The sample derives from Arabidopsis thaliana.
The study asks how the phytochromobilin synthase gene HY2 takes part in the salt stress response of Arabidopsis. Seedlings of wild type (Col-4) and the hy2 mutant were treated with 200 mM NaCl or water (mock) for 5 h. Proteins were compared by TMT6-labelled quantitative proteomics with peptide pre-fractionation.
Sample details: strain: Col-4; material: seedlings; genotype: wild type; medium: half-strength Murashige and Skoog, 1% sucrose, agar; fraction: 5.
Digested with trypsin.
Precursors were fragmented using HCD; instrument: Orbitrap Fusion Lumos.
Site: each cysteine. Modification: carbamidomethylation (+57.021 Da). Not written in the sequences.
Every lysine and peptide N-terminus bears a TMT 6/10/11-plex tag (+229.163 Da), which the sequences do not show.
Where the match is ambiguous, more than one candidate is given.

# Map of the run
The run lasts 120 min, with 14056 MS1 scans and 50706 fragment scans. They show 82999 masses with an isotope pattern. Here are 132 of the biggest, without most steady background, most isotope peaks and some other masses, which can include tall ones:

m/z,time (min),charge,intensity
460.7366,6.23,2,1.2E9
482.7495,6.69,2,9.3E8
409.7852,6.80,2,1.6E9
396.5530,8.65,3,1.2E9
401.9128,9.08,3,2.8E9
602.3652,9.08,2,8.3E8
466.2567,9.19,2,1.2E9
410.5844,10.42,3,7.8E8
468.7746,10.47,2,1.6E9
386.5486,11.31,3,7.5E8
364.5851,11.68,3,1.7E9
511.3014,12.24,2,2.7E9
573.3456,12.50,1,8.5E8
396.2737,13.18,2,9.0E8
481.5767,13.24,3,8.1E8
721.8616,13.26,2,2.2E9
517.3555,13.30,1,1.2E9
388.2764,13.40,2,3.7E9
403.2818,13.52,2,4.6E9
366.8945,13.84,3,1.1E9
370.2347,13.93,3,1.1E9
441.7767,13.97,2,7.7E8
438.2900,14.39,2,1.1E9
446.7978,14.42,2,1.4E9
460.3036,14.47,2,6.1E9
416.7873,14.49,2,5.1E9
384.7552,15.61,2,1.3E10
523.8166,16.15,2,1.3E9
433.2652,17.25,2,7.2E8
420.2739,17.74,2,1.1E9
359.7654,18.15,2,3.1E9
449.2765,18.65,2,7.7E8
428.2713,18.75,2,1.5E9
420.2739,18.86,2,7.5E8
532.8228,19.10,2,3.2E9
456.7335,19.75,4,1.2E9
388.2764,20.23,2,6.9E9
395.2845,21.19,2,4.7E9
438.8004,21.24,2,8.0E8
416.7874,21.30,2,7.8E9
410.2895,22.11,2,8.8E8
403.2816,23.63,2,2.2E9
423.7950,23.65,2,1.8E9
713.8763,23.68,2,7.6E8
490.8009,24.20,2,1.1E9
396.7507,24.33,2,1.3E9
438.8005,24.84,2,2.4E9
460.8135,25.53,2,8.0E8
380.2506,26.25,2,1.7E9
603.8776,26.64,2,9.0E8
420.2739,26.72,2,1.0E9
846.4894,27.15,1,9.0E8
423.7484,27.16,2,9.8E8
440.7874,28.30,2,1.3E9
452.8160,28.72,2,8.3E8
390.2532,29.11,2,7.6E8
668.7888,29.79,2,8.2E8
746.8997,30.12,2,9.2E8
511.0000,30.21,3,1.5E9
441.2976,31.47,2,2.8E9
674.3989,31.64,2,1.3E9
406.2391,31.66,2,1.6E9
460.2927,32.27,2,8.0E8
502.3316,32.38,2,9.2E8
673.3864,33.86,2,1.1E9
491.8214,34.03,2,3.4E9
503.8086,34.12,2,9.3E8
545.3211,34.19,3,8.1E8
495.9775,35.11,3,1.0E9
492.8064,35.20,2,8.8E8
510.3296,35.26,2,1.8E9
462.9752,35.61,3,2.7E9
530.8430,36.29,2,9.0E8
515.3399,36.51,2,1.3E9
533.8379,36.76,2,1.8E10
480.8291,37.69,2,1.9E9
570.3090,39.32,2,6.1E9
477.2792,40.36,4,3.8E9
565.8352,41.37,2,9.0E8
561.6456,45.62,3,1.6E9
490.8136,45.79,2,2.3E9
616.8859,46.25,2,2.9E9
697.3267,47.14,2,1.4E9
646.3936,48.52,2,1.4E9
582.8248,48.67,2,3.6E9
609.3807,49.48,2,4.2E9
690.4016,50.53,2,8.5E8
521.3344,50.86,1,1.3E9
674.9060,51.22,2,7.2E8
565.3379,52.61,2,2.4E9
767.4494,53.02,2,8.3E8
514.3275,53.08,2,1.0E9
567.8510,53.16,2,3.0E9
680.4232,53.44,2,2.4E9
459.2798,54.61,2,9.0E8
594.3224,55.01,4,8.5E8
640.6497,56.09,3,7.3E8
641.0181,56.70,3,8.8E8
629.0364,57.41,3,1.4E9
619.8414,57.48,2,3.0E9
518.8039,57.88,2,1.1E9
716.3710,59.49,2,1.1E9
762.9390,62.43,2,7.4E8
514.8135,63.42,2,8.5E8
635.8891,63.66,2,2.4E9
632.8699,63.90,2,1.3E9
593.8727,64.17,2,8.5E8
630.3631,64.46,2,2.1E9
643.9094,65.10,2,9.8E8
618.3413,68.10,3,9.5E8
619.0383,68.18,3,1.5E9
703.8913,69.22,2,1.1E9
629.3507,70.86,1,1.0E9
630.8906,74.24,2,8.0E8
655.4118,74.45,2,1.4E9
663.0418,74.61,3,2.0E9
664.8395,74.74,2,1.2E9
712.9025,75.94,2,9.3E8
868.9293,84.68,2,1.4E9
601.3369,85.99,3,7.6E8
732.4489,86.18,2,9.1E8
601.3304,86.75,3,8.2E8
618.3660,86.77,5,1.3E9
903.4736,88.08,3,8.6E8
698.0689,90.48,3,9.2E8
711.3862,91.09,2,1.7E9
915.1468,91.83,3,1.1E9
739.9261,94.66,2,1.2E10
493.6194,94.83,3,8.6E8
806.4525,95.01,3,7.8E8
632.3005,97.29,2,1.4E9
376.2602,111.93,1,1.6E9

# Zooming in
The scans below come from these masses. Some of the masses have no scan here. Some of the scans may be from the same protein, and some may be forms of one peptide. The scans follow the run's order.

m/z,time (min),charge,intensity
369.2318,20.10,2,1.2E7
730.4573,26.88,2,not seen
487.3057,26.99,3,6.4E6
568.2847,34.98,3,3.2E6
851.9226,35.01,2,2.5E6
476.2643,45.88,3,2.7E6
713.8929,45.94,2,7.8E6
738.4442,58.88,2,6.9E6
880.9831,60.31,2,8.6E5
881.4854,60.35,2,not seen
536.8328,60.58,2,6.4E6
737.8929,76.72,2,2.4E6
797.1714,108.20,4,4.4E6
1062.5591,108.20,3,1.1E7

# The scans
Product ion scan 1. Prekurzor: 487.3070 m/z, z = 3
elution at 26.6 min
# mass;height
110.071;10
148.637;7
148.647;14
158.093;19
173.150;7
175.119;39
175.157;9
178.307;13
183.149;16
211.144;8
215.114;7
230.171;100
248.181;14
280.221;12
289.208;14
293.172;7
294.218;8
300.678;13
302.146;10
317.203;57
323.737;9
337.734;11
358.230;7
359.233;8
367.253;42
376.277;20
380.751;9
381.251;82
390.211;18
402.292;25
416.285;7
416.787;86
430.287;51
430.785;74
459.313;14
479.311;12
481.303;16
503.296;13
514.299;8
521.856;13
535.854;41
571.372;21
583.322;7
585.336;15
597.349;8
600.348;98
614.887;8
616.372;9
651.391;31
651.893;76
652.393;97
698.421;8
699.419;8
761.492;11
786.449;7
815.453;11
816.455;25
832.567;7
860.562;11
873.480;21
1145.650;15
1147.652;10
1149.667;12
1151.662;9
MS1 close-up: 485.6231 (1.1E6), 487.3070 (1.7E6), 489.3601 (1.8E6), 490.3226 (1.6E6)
Possible sequences:
- KSSVPIASGR (99%)
Source protein: Peptidase A1 domain-containing protein (At3g54400, A0A384KZH7)
Annotation: 175.119 = y1; 390.211 = y4; 503.296 = y5; 600.348 = y6; 300.678 = y6²⁺; 699.419 = y7; 786.449 = y8; 873.480 = y9; 294.218 = b1²⁺; 337.734 = b2²⁺; 761.492 = b3; 381.251 = b3²⁺; 860.562 = b4; 430.785 = b4²⁺; 479.311 = b5²⁺; 535.854 = b6²⁺; 571.372 = b7²⁺; 614.887 = b8²⁺; 158.093 = y1-NH3; 215.114 = y2-NH3; 302.146 = y3-NH3; 583.322 = y6-NH3; 832.567 = a4; 481.303 = prec-H2O³⁺; 230.171 = intact tag

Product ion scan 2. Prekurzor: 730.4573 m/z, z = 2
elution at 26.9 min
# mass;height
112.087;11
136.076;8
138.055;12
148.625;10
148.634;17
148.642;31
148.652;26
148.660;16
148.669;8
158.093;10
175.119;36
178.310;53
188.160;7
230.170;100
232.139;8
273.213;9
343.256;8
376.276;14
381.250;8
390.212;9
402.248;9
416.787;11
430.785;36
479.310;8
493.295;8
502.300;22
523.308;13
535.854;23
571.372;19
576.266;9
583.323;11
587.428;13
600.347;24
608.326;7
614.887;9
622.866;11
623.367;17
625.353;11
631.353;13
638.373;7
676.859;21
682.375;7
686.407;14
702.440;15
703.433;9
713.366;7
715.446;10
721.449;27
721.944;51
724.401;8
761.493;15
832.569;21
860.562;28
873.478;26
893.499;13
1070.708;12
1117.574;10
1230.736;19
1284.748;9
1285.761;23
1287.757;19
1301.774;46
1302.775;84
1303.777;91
Same neutral mass as scan 1, in a different charge state and at about the same time. Shared peaks include that scan's b5²⁺, b6²⁺, b7²⁺, b8²⁺, y1, y4, y6 and y9.
Possible sequences:
- KSSVPIASGR (99%)
Source protein: Peptidase A1 domain-containing protein (At3g54400, A0A384KZH7)
Annotation: 175.119 = y1; 232.139 = y2; 390.212 = y4; 600.347 = y6; 873.478 = y9; 587.428 = b1; 761.493 = b3; 860.562 = b4; 479.310 = b5²⁺; 1070.708 = b6; 535.854 = b6²⁺; 571.372 = b7²⁺; 614.887 = b8²⁺; 158.093 = y1-NH3; 583.323 = y6-NH3; 832.569 = a4; 721.449 = prec-H2O²⁺; 721.944 = prec-NH3²⁺; 381.250 = int(VPIA); 112.087 = Imm-R-NH3; 230.170 = intact tag

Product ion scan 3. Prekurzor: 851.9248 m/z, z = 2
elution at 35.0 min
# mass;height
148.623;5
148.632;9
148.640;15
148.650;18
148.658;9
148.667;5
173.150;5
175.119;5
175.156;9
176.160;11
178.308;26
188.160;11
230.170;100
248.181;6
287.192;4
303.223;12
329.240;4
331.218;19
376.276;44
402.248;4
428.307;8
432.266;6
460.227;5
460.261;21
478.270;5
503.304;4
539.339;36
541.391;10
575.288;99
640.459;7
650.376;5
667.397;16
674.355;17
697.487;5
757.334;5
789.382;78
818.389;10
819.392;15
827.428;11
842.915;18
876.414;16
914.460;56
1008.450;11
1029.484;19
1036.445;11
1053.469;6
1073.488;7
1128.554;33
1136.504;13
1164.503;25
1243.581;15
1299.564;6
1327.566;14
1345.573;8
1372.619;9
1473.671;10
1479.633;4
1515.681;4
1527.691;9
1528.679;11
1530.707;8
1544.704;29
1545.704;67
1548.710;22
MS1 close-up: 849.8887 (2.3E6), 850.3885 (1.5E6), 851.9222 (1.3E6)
Possible sequences:
- TEDVDSCQYK (99%)
Source protein: tRNA-dihydrouridine(47) synthase [NAD(P)(+)]-like (At4g38890, Q9T0J6)
Annotation: 376.276 = y1; 539.339 = y2; 667.397 = y3; 827.428 = y4; 914.460 = y5; 1029.484 = y6; 1128.554 = y7; 1243.581 = y8; 1372.619 = y9; 331.218 = b1; 460.261 = b2; 575.288 = b3; 674.355 = b4; 789.382 = b5; 876.414 = b6; 1036.445 = b7; 1164.503 = b8; 1327.566 = b9; 650.376 = y3-NH3; 303.223 = a1; 432.266 = a2; 1008.450 = a7; 1136.504 = a8; 1299.564 = a9; 842.915 = prec-H2O²⁺; 230.170 = intact tag

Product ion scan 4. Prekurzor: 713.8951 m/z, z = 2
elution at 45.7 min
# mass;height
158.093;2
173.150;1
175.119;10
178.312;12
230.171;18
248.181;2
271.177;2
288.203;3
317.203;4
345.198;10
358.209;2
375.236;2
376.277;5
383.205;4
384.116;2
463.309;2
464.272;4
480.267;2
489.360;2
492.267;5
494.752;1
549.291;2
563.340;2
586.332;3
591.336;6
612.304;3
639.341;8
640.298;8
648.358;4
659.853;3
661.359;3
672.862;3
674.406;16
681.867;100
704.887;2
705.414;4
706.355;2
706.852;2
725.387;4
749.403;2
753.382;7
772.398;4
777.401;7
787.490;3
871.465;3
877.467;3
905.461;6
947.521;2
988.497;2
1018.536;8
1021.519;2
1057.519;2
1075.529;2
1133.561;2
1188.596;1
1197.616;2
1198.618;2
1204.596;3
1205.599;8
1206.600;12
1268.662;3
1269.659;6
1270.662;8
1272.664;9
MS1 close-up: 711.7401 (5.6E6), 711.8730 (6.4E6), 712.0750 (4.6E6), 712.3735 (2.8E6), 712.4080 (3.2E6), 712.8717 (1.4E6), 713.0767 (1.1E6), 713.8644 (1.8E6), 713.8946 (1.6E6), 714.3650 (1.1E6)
Possible sequences:
- SYCLPNSK (85%)
Source protein: Peptidase A1 domain-containing protein (At3g54400, A0A384KZH7)
Annotation: 376.277 = y1; 463.309 = y2; 674.406 = y4; 787.490 = y5; 947.521 = y6; 317.203 = b1; 480.267 = b2; 640.298 = b3; 753.382 = b4; 612.304 = a3; 725.387 = a4; 704.887 = prec-H2O²⁺; 230.171 = intact tag

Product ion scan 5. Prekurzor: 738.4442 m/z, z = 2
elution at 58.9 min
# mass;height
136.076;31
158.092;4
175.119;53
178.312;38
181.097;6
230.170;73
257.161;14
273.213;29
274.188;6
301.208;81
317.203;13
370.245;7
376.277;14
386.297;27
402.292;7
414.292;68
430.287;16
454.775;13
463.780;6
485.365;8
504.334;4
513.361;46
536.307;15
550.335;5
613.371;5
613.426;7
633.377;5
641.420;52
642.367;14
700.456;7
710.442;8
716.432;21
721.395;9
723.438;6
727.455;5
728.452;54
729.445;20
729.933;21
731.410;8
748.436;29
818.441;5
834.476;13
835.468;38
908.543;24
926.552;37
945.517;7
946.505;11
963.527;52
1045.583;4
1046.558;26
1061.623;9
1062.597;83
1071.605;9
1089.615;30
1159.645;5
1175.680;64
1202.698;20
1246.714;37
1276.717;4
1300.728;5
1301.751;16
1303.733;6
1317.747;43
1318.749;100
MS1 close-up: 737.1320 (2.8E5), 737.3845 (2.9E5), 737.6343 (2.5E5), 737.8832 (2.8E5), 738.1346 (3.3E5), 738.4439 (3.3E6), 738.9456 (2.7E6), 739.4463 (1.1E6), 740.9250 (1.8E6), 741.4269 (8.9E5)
Possible sequences:
- AIVQSPTYIVR (99%)
Source protein: Peptidase A1 domain-containing protein (At3g54400, A0A384KZH7)
Annotation: 175.119 = y1; 274.188 = y2; 550.335 = y4; 748.436 = y6; 835.468 = y7; 963.527 = y8; 1062.597 = y9; 1175.680 = y10; 301.208 = b1; 414.292 = b2; 513.361 = b3; 641.420 = b4; 728.452 = b5; 926.552 = b7; 1089.615 = b8; 1202.698 = b9; 158.092 = y1-NH3; 257.161 = y2-NH3; 370.245 = y3-NH3; 633.377 = y5-H2O; 731.410 = y6-NH3; 818.441 = y7-NH3; 945.517 = y8-H2O; 946.505 = y8-NH3; 710.442 = b5-H2O; 908.543 = b7-H2O; 1071.605 = b8-H2O; 273.213 = a1; 386.297 = a2; 485.365 = a3; 613.426 = a4; 700.456 = a5; 1061.623 = a8; 729.445 = prec-H2O²⁺; 729.933 = prec-NH3²⁺; 136.076 = Imm-Y; 230.170 = intact tag

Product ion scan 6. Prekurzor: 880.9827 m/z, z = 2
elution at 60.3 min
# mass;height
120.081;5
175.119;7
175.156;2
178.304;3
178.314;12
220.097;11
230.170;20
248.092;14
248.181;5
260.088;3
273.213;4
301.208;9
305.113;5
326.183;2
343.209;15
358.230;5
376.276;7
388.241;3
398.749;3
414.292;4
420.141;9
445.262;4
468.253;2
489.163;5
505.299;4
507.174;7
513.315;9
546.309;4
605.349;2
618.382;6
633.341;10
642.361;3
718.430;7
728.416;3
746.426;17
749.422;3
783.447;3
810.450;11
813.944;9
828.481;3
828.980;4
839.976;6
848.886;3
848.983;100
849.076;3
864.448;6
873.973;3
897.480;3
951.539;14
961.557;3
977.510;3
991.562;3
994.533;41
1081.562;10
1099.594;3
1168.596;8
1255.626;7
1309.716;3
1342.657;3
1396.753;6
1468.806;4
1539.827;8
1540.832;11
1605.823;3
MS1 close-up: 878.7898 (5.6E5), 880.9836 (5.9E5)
Possible sequences:
- ASGTSLPAQGLM[Oxidation]GLGR (90%)
Source protein: Peptidase A1 domain-containing protein (At3g54400, A0A384KZH7)
Annotation: 175.119 = y1; 301.208 = b1; 388.241 = b2; 445.262 = b3; 546.309 = b4; 633.341 = b5; 746.426 = b6; 1099.594 = b10; 783.447 = y8-CH4SO; 951.539 = y10-CH4SO; 1309.716 = y14-CH4SO; 1396.753 = y15-CH4SO; 728.416 = b6-H2O; 273.213 = a1; 605.349 = a5; 718.430 = a6; 848.983 = prec-CH4SO²⁺; 230.170 = intact tag

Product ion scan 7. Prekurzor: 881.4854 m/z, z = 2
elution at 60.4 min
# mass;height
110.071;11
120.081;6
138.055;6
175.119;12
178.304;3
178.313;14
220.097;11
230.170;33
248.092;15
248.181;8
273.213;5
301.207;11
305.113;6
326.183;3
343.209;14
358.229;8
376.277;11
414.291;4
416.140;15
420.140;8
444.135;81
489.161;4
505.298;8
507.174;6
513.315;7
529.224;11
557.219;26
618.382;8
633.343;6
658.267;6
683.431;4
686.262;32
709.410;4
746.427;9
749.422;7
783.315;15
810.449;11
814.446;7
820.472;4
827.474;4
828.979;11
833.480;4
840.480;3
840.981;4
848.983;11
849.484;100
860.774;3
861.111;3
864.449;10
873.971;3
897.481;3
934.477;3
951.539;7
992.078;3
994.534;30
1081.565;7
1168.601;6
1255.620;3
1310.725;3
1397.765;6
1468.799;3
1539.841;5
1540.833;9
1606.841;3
Possible sequences:
- ASGTSLPAQGLM[Oxidation]GLGR via the M+1 peak (40%)
Source protein: Peptidase A1 domain-containing protein (At3g54400, A0A384KZH7), if the peptide is right
Annotation: 175.119 = y1; 301.207 = b1; 633.343 = b5; 746.427 = b6; 951.539 = y10-CH4SO; 1081.565 = b10-H2O; 273.213 = a1; 848.983 = prec-CH4SO²⁺; 230.170 = intact tag; 849.484 = prec-CH4SO²⁺ 13C

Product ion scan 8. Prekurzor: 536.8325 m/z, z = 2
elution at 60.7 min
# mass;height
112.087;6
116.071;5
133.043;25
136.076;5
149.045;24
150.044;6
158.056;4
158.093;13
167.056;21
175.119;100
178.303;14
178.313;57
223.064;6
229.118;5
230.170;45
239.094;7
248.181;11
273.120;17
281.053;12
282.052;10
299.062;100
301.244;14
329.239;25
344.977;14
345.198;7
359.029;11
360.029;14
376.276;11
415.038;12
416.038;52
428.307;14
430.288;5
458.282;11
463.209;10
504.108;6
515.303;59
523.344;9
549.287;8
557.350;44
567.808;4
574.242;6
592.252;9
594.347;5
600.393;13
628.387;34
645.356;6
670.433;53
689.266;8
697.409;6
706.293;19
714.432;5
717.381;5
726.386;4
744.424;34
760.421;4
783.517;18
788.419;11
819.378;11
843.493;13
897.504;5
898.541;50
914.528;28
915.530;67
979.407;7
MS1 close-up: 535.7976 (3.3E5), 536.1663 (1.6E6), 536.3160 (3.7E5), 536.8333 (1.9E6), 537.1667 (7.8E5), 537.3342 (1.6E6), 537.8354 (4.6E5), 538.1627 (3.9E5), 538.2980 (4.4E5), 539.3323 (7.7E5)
Possible sequences:
- VVELIDR (85%)
Source protein: tRNA-dihydrouridine(47) synthase [NAD(P)(+)]-like (At4g38890, Q9T0J6) (or a close relative)
Annotation: 175.119 = y1; 645.356 = y5; 744.424 = y6; 329.239 = b1; 428.307 = b2; 557.350 = b3; 670.433 = b4; 783.517 = b5; 898.541 = b6; 158.093 = y1-NH3; 273.120 = y2-NH3; 301.244 = a1; 112.087 = Imm-R-NH3; 230.170 = intact tag
Another precursor seems to contribute: DLGICLNECQR, 3+, precursor 536.27. Ions: 458.282 = b2; 463.209 = y3; 515.303 = b3; 592.252 = y4; 628.387 = b4; 706.293 = y5; 788.419 = b5; 819.378 = y6; 979.407 = y7

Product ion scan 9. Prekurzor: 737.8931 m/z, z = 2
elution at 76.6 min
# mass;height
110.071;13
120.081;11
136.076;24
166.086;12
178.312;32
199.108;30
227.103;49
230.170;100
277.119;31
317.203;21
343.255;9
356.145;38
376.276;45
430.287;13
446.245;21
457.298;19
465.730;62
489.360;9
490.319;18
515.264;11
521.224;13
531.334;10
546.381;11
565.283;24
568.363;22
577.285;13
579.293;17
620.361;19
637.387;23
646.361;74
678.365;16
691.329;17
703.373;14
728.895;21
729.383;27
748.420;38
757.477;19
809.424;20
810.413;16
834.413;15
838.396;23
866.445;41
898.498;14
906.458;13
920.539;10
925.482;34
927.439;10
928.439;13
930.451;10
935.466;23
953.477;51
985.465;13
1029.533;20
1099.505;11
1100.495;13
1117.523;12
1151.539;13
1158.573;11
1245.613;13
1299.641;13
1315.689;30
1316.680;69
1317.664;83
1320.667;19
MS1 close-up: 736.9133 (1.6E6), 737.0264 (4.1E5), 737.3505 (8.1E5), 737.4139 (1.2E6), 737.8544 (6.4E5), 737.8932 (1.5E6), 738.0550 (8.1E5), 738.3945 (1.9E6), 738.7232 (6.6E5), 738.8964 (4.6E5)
Possible sequences:
- SEMNFFNK (99%)
Source protein: tRNA-dihydrouridine(47) synthase [NAD(P)(+)]-like (At4g38890, Q9T0J6)
Annotation: 376.276 = y1; 490.319 = y2; 637.387 = y3; 898.498 = y5; 1029.533 = y6; 1158.573 = y7; 317.203 = b1; 446.245 = b2; 577.285 = b3; 691.329 = b4; 838.396 = b5; 985.465 = b6; 1099.505 = b7; 620.361 = y3-NH3; 729.383 = prec-NH3²⁺; 120.081 = Imm-F; 230.170 = intact tag

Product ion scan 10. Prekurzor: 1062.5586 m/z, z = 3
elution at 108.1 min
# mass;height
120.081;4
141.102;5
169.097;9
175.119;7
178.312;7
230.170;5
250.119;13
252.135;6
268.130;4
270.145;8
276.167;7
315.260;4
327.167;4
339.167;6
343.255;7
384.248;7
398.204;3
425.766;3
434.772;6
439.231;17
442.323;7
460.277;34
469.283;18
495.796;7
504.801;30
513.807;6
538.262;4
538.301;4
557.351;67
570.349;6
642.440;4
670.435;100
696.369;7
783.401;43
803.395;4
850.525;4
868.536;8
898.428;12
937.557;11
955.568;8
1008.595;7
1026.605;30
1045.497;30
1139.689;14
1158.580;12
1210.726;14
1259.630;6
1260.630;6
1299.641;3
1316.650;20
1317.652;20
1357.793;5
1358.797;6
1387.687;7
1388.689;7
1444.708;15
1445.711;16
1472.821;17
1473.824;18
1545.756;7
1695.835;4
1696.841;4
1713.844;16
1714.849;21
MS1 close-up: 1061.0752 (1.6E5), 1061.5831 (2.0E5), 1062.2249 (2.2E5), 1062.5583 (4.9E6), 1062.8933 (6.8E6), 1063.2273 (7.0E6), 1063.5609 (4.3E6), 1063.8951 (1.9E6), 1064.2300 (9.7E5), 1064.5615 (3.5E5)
Possible sequences:
- IVDIPTSALAFDPATGAGTIFDSGTVYTR (99%)
Source protein: Peptidase A1 domain-containing protein (At3g54400, A0A384KZH7)
Annotation: 175.119 = y1; 276.167 = y2; 439.231 = y3; 538.301 = y4; 696.369 = y6; 783.401 = y7; 898.428 = y8; 1045.497 = y9; 1158.580 = y10; 1259.630 = y11; 1316.650 = y12; 1387.687 = y13; 1444.708 = y14; 1545.756 = y15; 1713.844 = y17; 343.255 = b1; 442.323 = b2; 557.351 = b3; 670.435 = b4; 868.536 = b6; 955.568 = b7; 1026.605 = b8; 1139.689 = b9; 1210.726 = b10; 1357.793 = b11; 1472.821 = b12; 1695.835 = y17-H2O; 850.525 = b6-H2O; 937.557 = b7-H2O; 1008.595 = b8-H2O; 315.260 = a1; 642.440 = a4; 141.102 = int(PA-CO); 169.097 = int(PA); 252.135 = int(PAT-H2O); 270.145 = int(PAT); 327.167 = int(PATG); 398.204 = int(PATGA); 120.081 = Imm-F; 230.170 = intact tag; 1260.630 = y11 13C; 1317.652 = y12 13C; 1358.797 = b11 13C; 1388.689 = y13 13C; 1445.711 = y14 13C; 1473.824 = b12 13C; 1696.841 = y17-H2O 13C; 1714.849 = y17 13C

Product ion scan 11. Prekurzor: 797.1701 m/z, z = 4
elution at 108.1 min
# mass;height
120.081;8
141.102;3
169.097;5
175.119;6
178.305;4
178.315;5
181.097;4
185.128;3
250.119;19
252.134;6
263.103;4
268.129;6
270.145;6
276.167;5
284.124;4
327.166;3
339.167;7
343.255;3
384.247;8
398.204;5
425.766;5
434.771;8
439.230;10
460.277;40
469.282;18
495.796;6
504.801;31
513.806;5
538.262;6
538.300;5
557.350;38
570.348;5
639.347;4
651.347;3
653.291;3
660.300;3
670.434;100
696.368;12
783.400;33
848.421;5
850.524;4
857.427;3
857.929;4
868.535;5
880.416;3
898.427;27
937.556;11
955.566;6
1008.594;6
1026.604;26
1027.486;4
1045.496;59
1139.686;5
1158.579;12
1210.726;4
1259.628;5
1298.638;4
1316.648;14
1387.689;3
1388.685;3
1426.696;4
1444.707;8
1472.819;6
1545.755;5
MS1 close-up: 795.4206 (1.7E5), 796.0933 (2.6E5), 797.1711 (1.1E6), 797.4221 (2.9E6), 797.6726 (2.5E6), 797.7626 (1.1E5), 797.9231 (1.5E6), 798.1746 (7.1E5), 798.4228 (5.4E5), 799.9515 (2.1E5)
The same neutral mass as scan 10, in a different charge state and at about the same time. The peaks in common include that scan's y8, y9, y10, y11, y12, y13, y14 and y15.
Possible sequences:
- IVDIPTSALAFDPATGAGTIFDSGTVYTR (99%)
Source protein: Peptidase A1 domain-containing protein (At3g54400, A0A384KZH7)
Annotation: 175.119 = y1; 276.167 = y2; 439.230 = y3; 538.300 = y4; 639.347 = y5; 696.368 = y6; 783.400 = y7; 898.427 = y8; 1045.496 = y9; 1158.579 = y10; 1259.628 = y11; 1316.648 = y12; 1387.689 = y13; 1444.707 = y14; 1545.755 = y15; 857.427 = y17²⁺; 343.255 = b1; 557.350 = b3; 670.434 = b4; 868.535 = b6; 955.566 = b7; 1026.604 = b8; 1139.686 = b9; 1210.726 = b10; 1472.819 = b12; 880.416 = y8-H2O; 1027.486 = y9-H2O; 1298.638 = y12-H2O; 1426.696 = y14-H2O; 848.421 = y17-H2O²⁺; 850.524 = b6-H2O; 937.556 = b7-H2O; 1008.594 = b8-H2O; 141.102 = int(PA-CO); 169.097 = int(PA); 185.128 = int(AL); 252.134 = int(PAT-H2O); 263.103 = int(FD); 270.145 = int(PAT); 284.124 = int(DPA); 327.166 = int(PATG); 398.204 = int(PATGA); 120.081 = Imm-F; 857.929 = y17²⁺ 13C; 1388.685 = y13 13C

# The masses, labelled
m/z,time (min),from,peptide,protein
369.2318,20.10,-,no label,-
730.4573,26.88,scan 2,KSSVPIASGR,Peptidase A1 domain-containing protein (A0A384KZH7)
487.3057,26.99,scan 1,KSSVPIASGR,Peptidase A1 domain-containing protein (A0A384KZH7)
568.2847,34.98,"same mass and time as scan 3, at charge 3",TEDVDSCQYK,At4g38890
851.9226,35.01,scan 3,TEDVDSCQYK,At4g38890
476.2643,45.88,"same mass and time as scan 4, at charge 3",SYCLPNSK,Peptidase A1 domain-containing protein (A0A384KZH7)
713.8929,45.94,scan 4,SYCLPNSK,Peptidase A1 domain-containing protein (A0A384KZH7)
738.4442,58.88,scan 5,AIVQSPTYIVR,Peptidase A1 domain-containing protein (A0A384KZH7)
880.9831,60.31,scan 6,ASGTSLPAQGLM[Oxidation]GLGR,Peptidase A1 domain-containing protein (A0A384KZH7)
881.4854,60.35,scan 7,ASGTSLPAQGLM[Oxidation]GLGR via the M+1 peak (only a guess),"Peptidase A1 domain-containing protein (A0A384KZH7), if the peptide is right"
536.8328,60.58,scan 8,VVELIDR,At4g38890 (or a close relative)
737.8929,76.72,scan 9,SEMNFFNK,At4g38890
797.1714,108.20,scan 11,IVDIPTSALAFDPATGAGTIFDSGTVYTR,Peptidase A1 domain-containing protein (A0A384KZH7)
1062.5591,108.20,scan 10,IVDIPTSALAFDPATGAGTIFDSGTVYTR,Peptidase A1 domain-containing protein (A0A384KZH7)

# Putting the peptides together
- Scans 1, 2, 4, 5, 6, 10 and 11: 5 peptides of Peptidase A1 domain-containing protein (At3g54400, A0A384KZH7). These scans cover residues 71-91, 198-213, 231-238 and 285-313 of its 425 residues. Scan 7 may belong here too.
- Scans 3, 8 and 9: 3 peptides of tRNA-dihydrouridine(47) synthase [NAD(P)(+)]-like (At4g38890, Q9T0J6). These scans cover residues 106-115, 173-180 and 410-416 of its 691 residues. 1 of the peptides could also come from a close relative.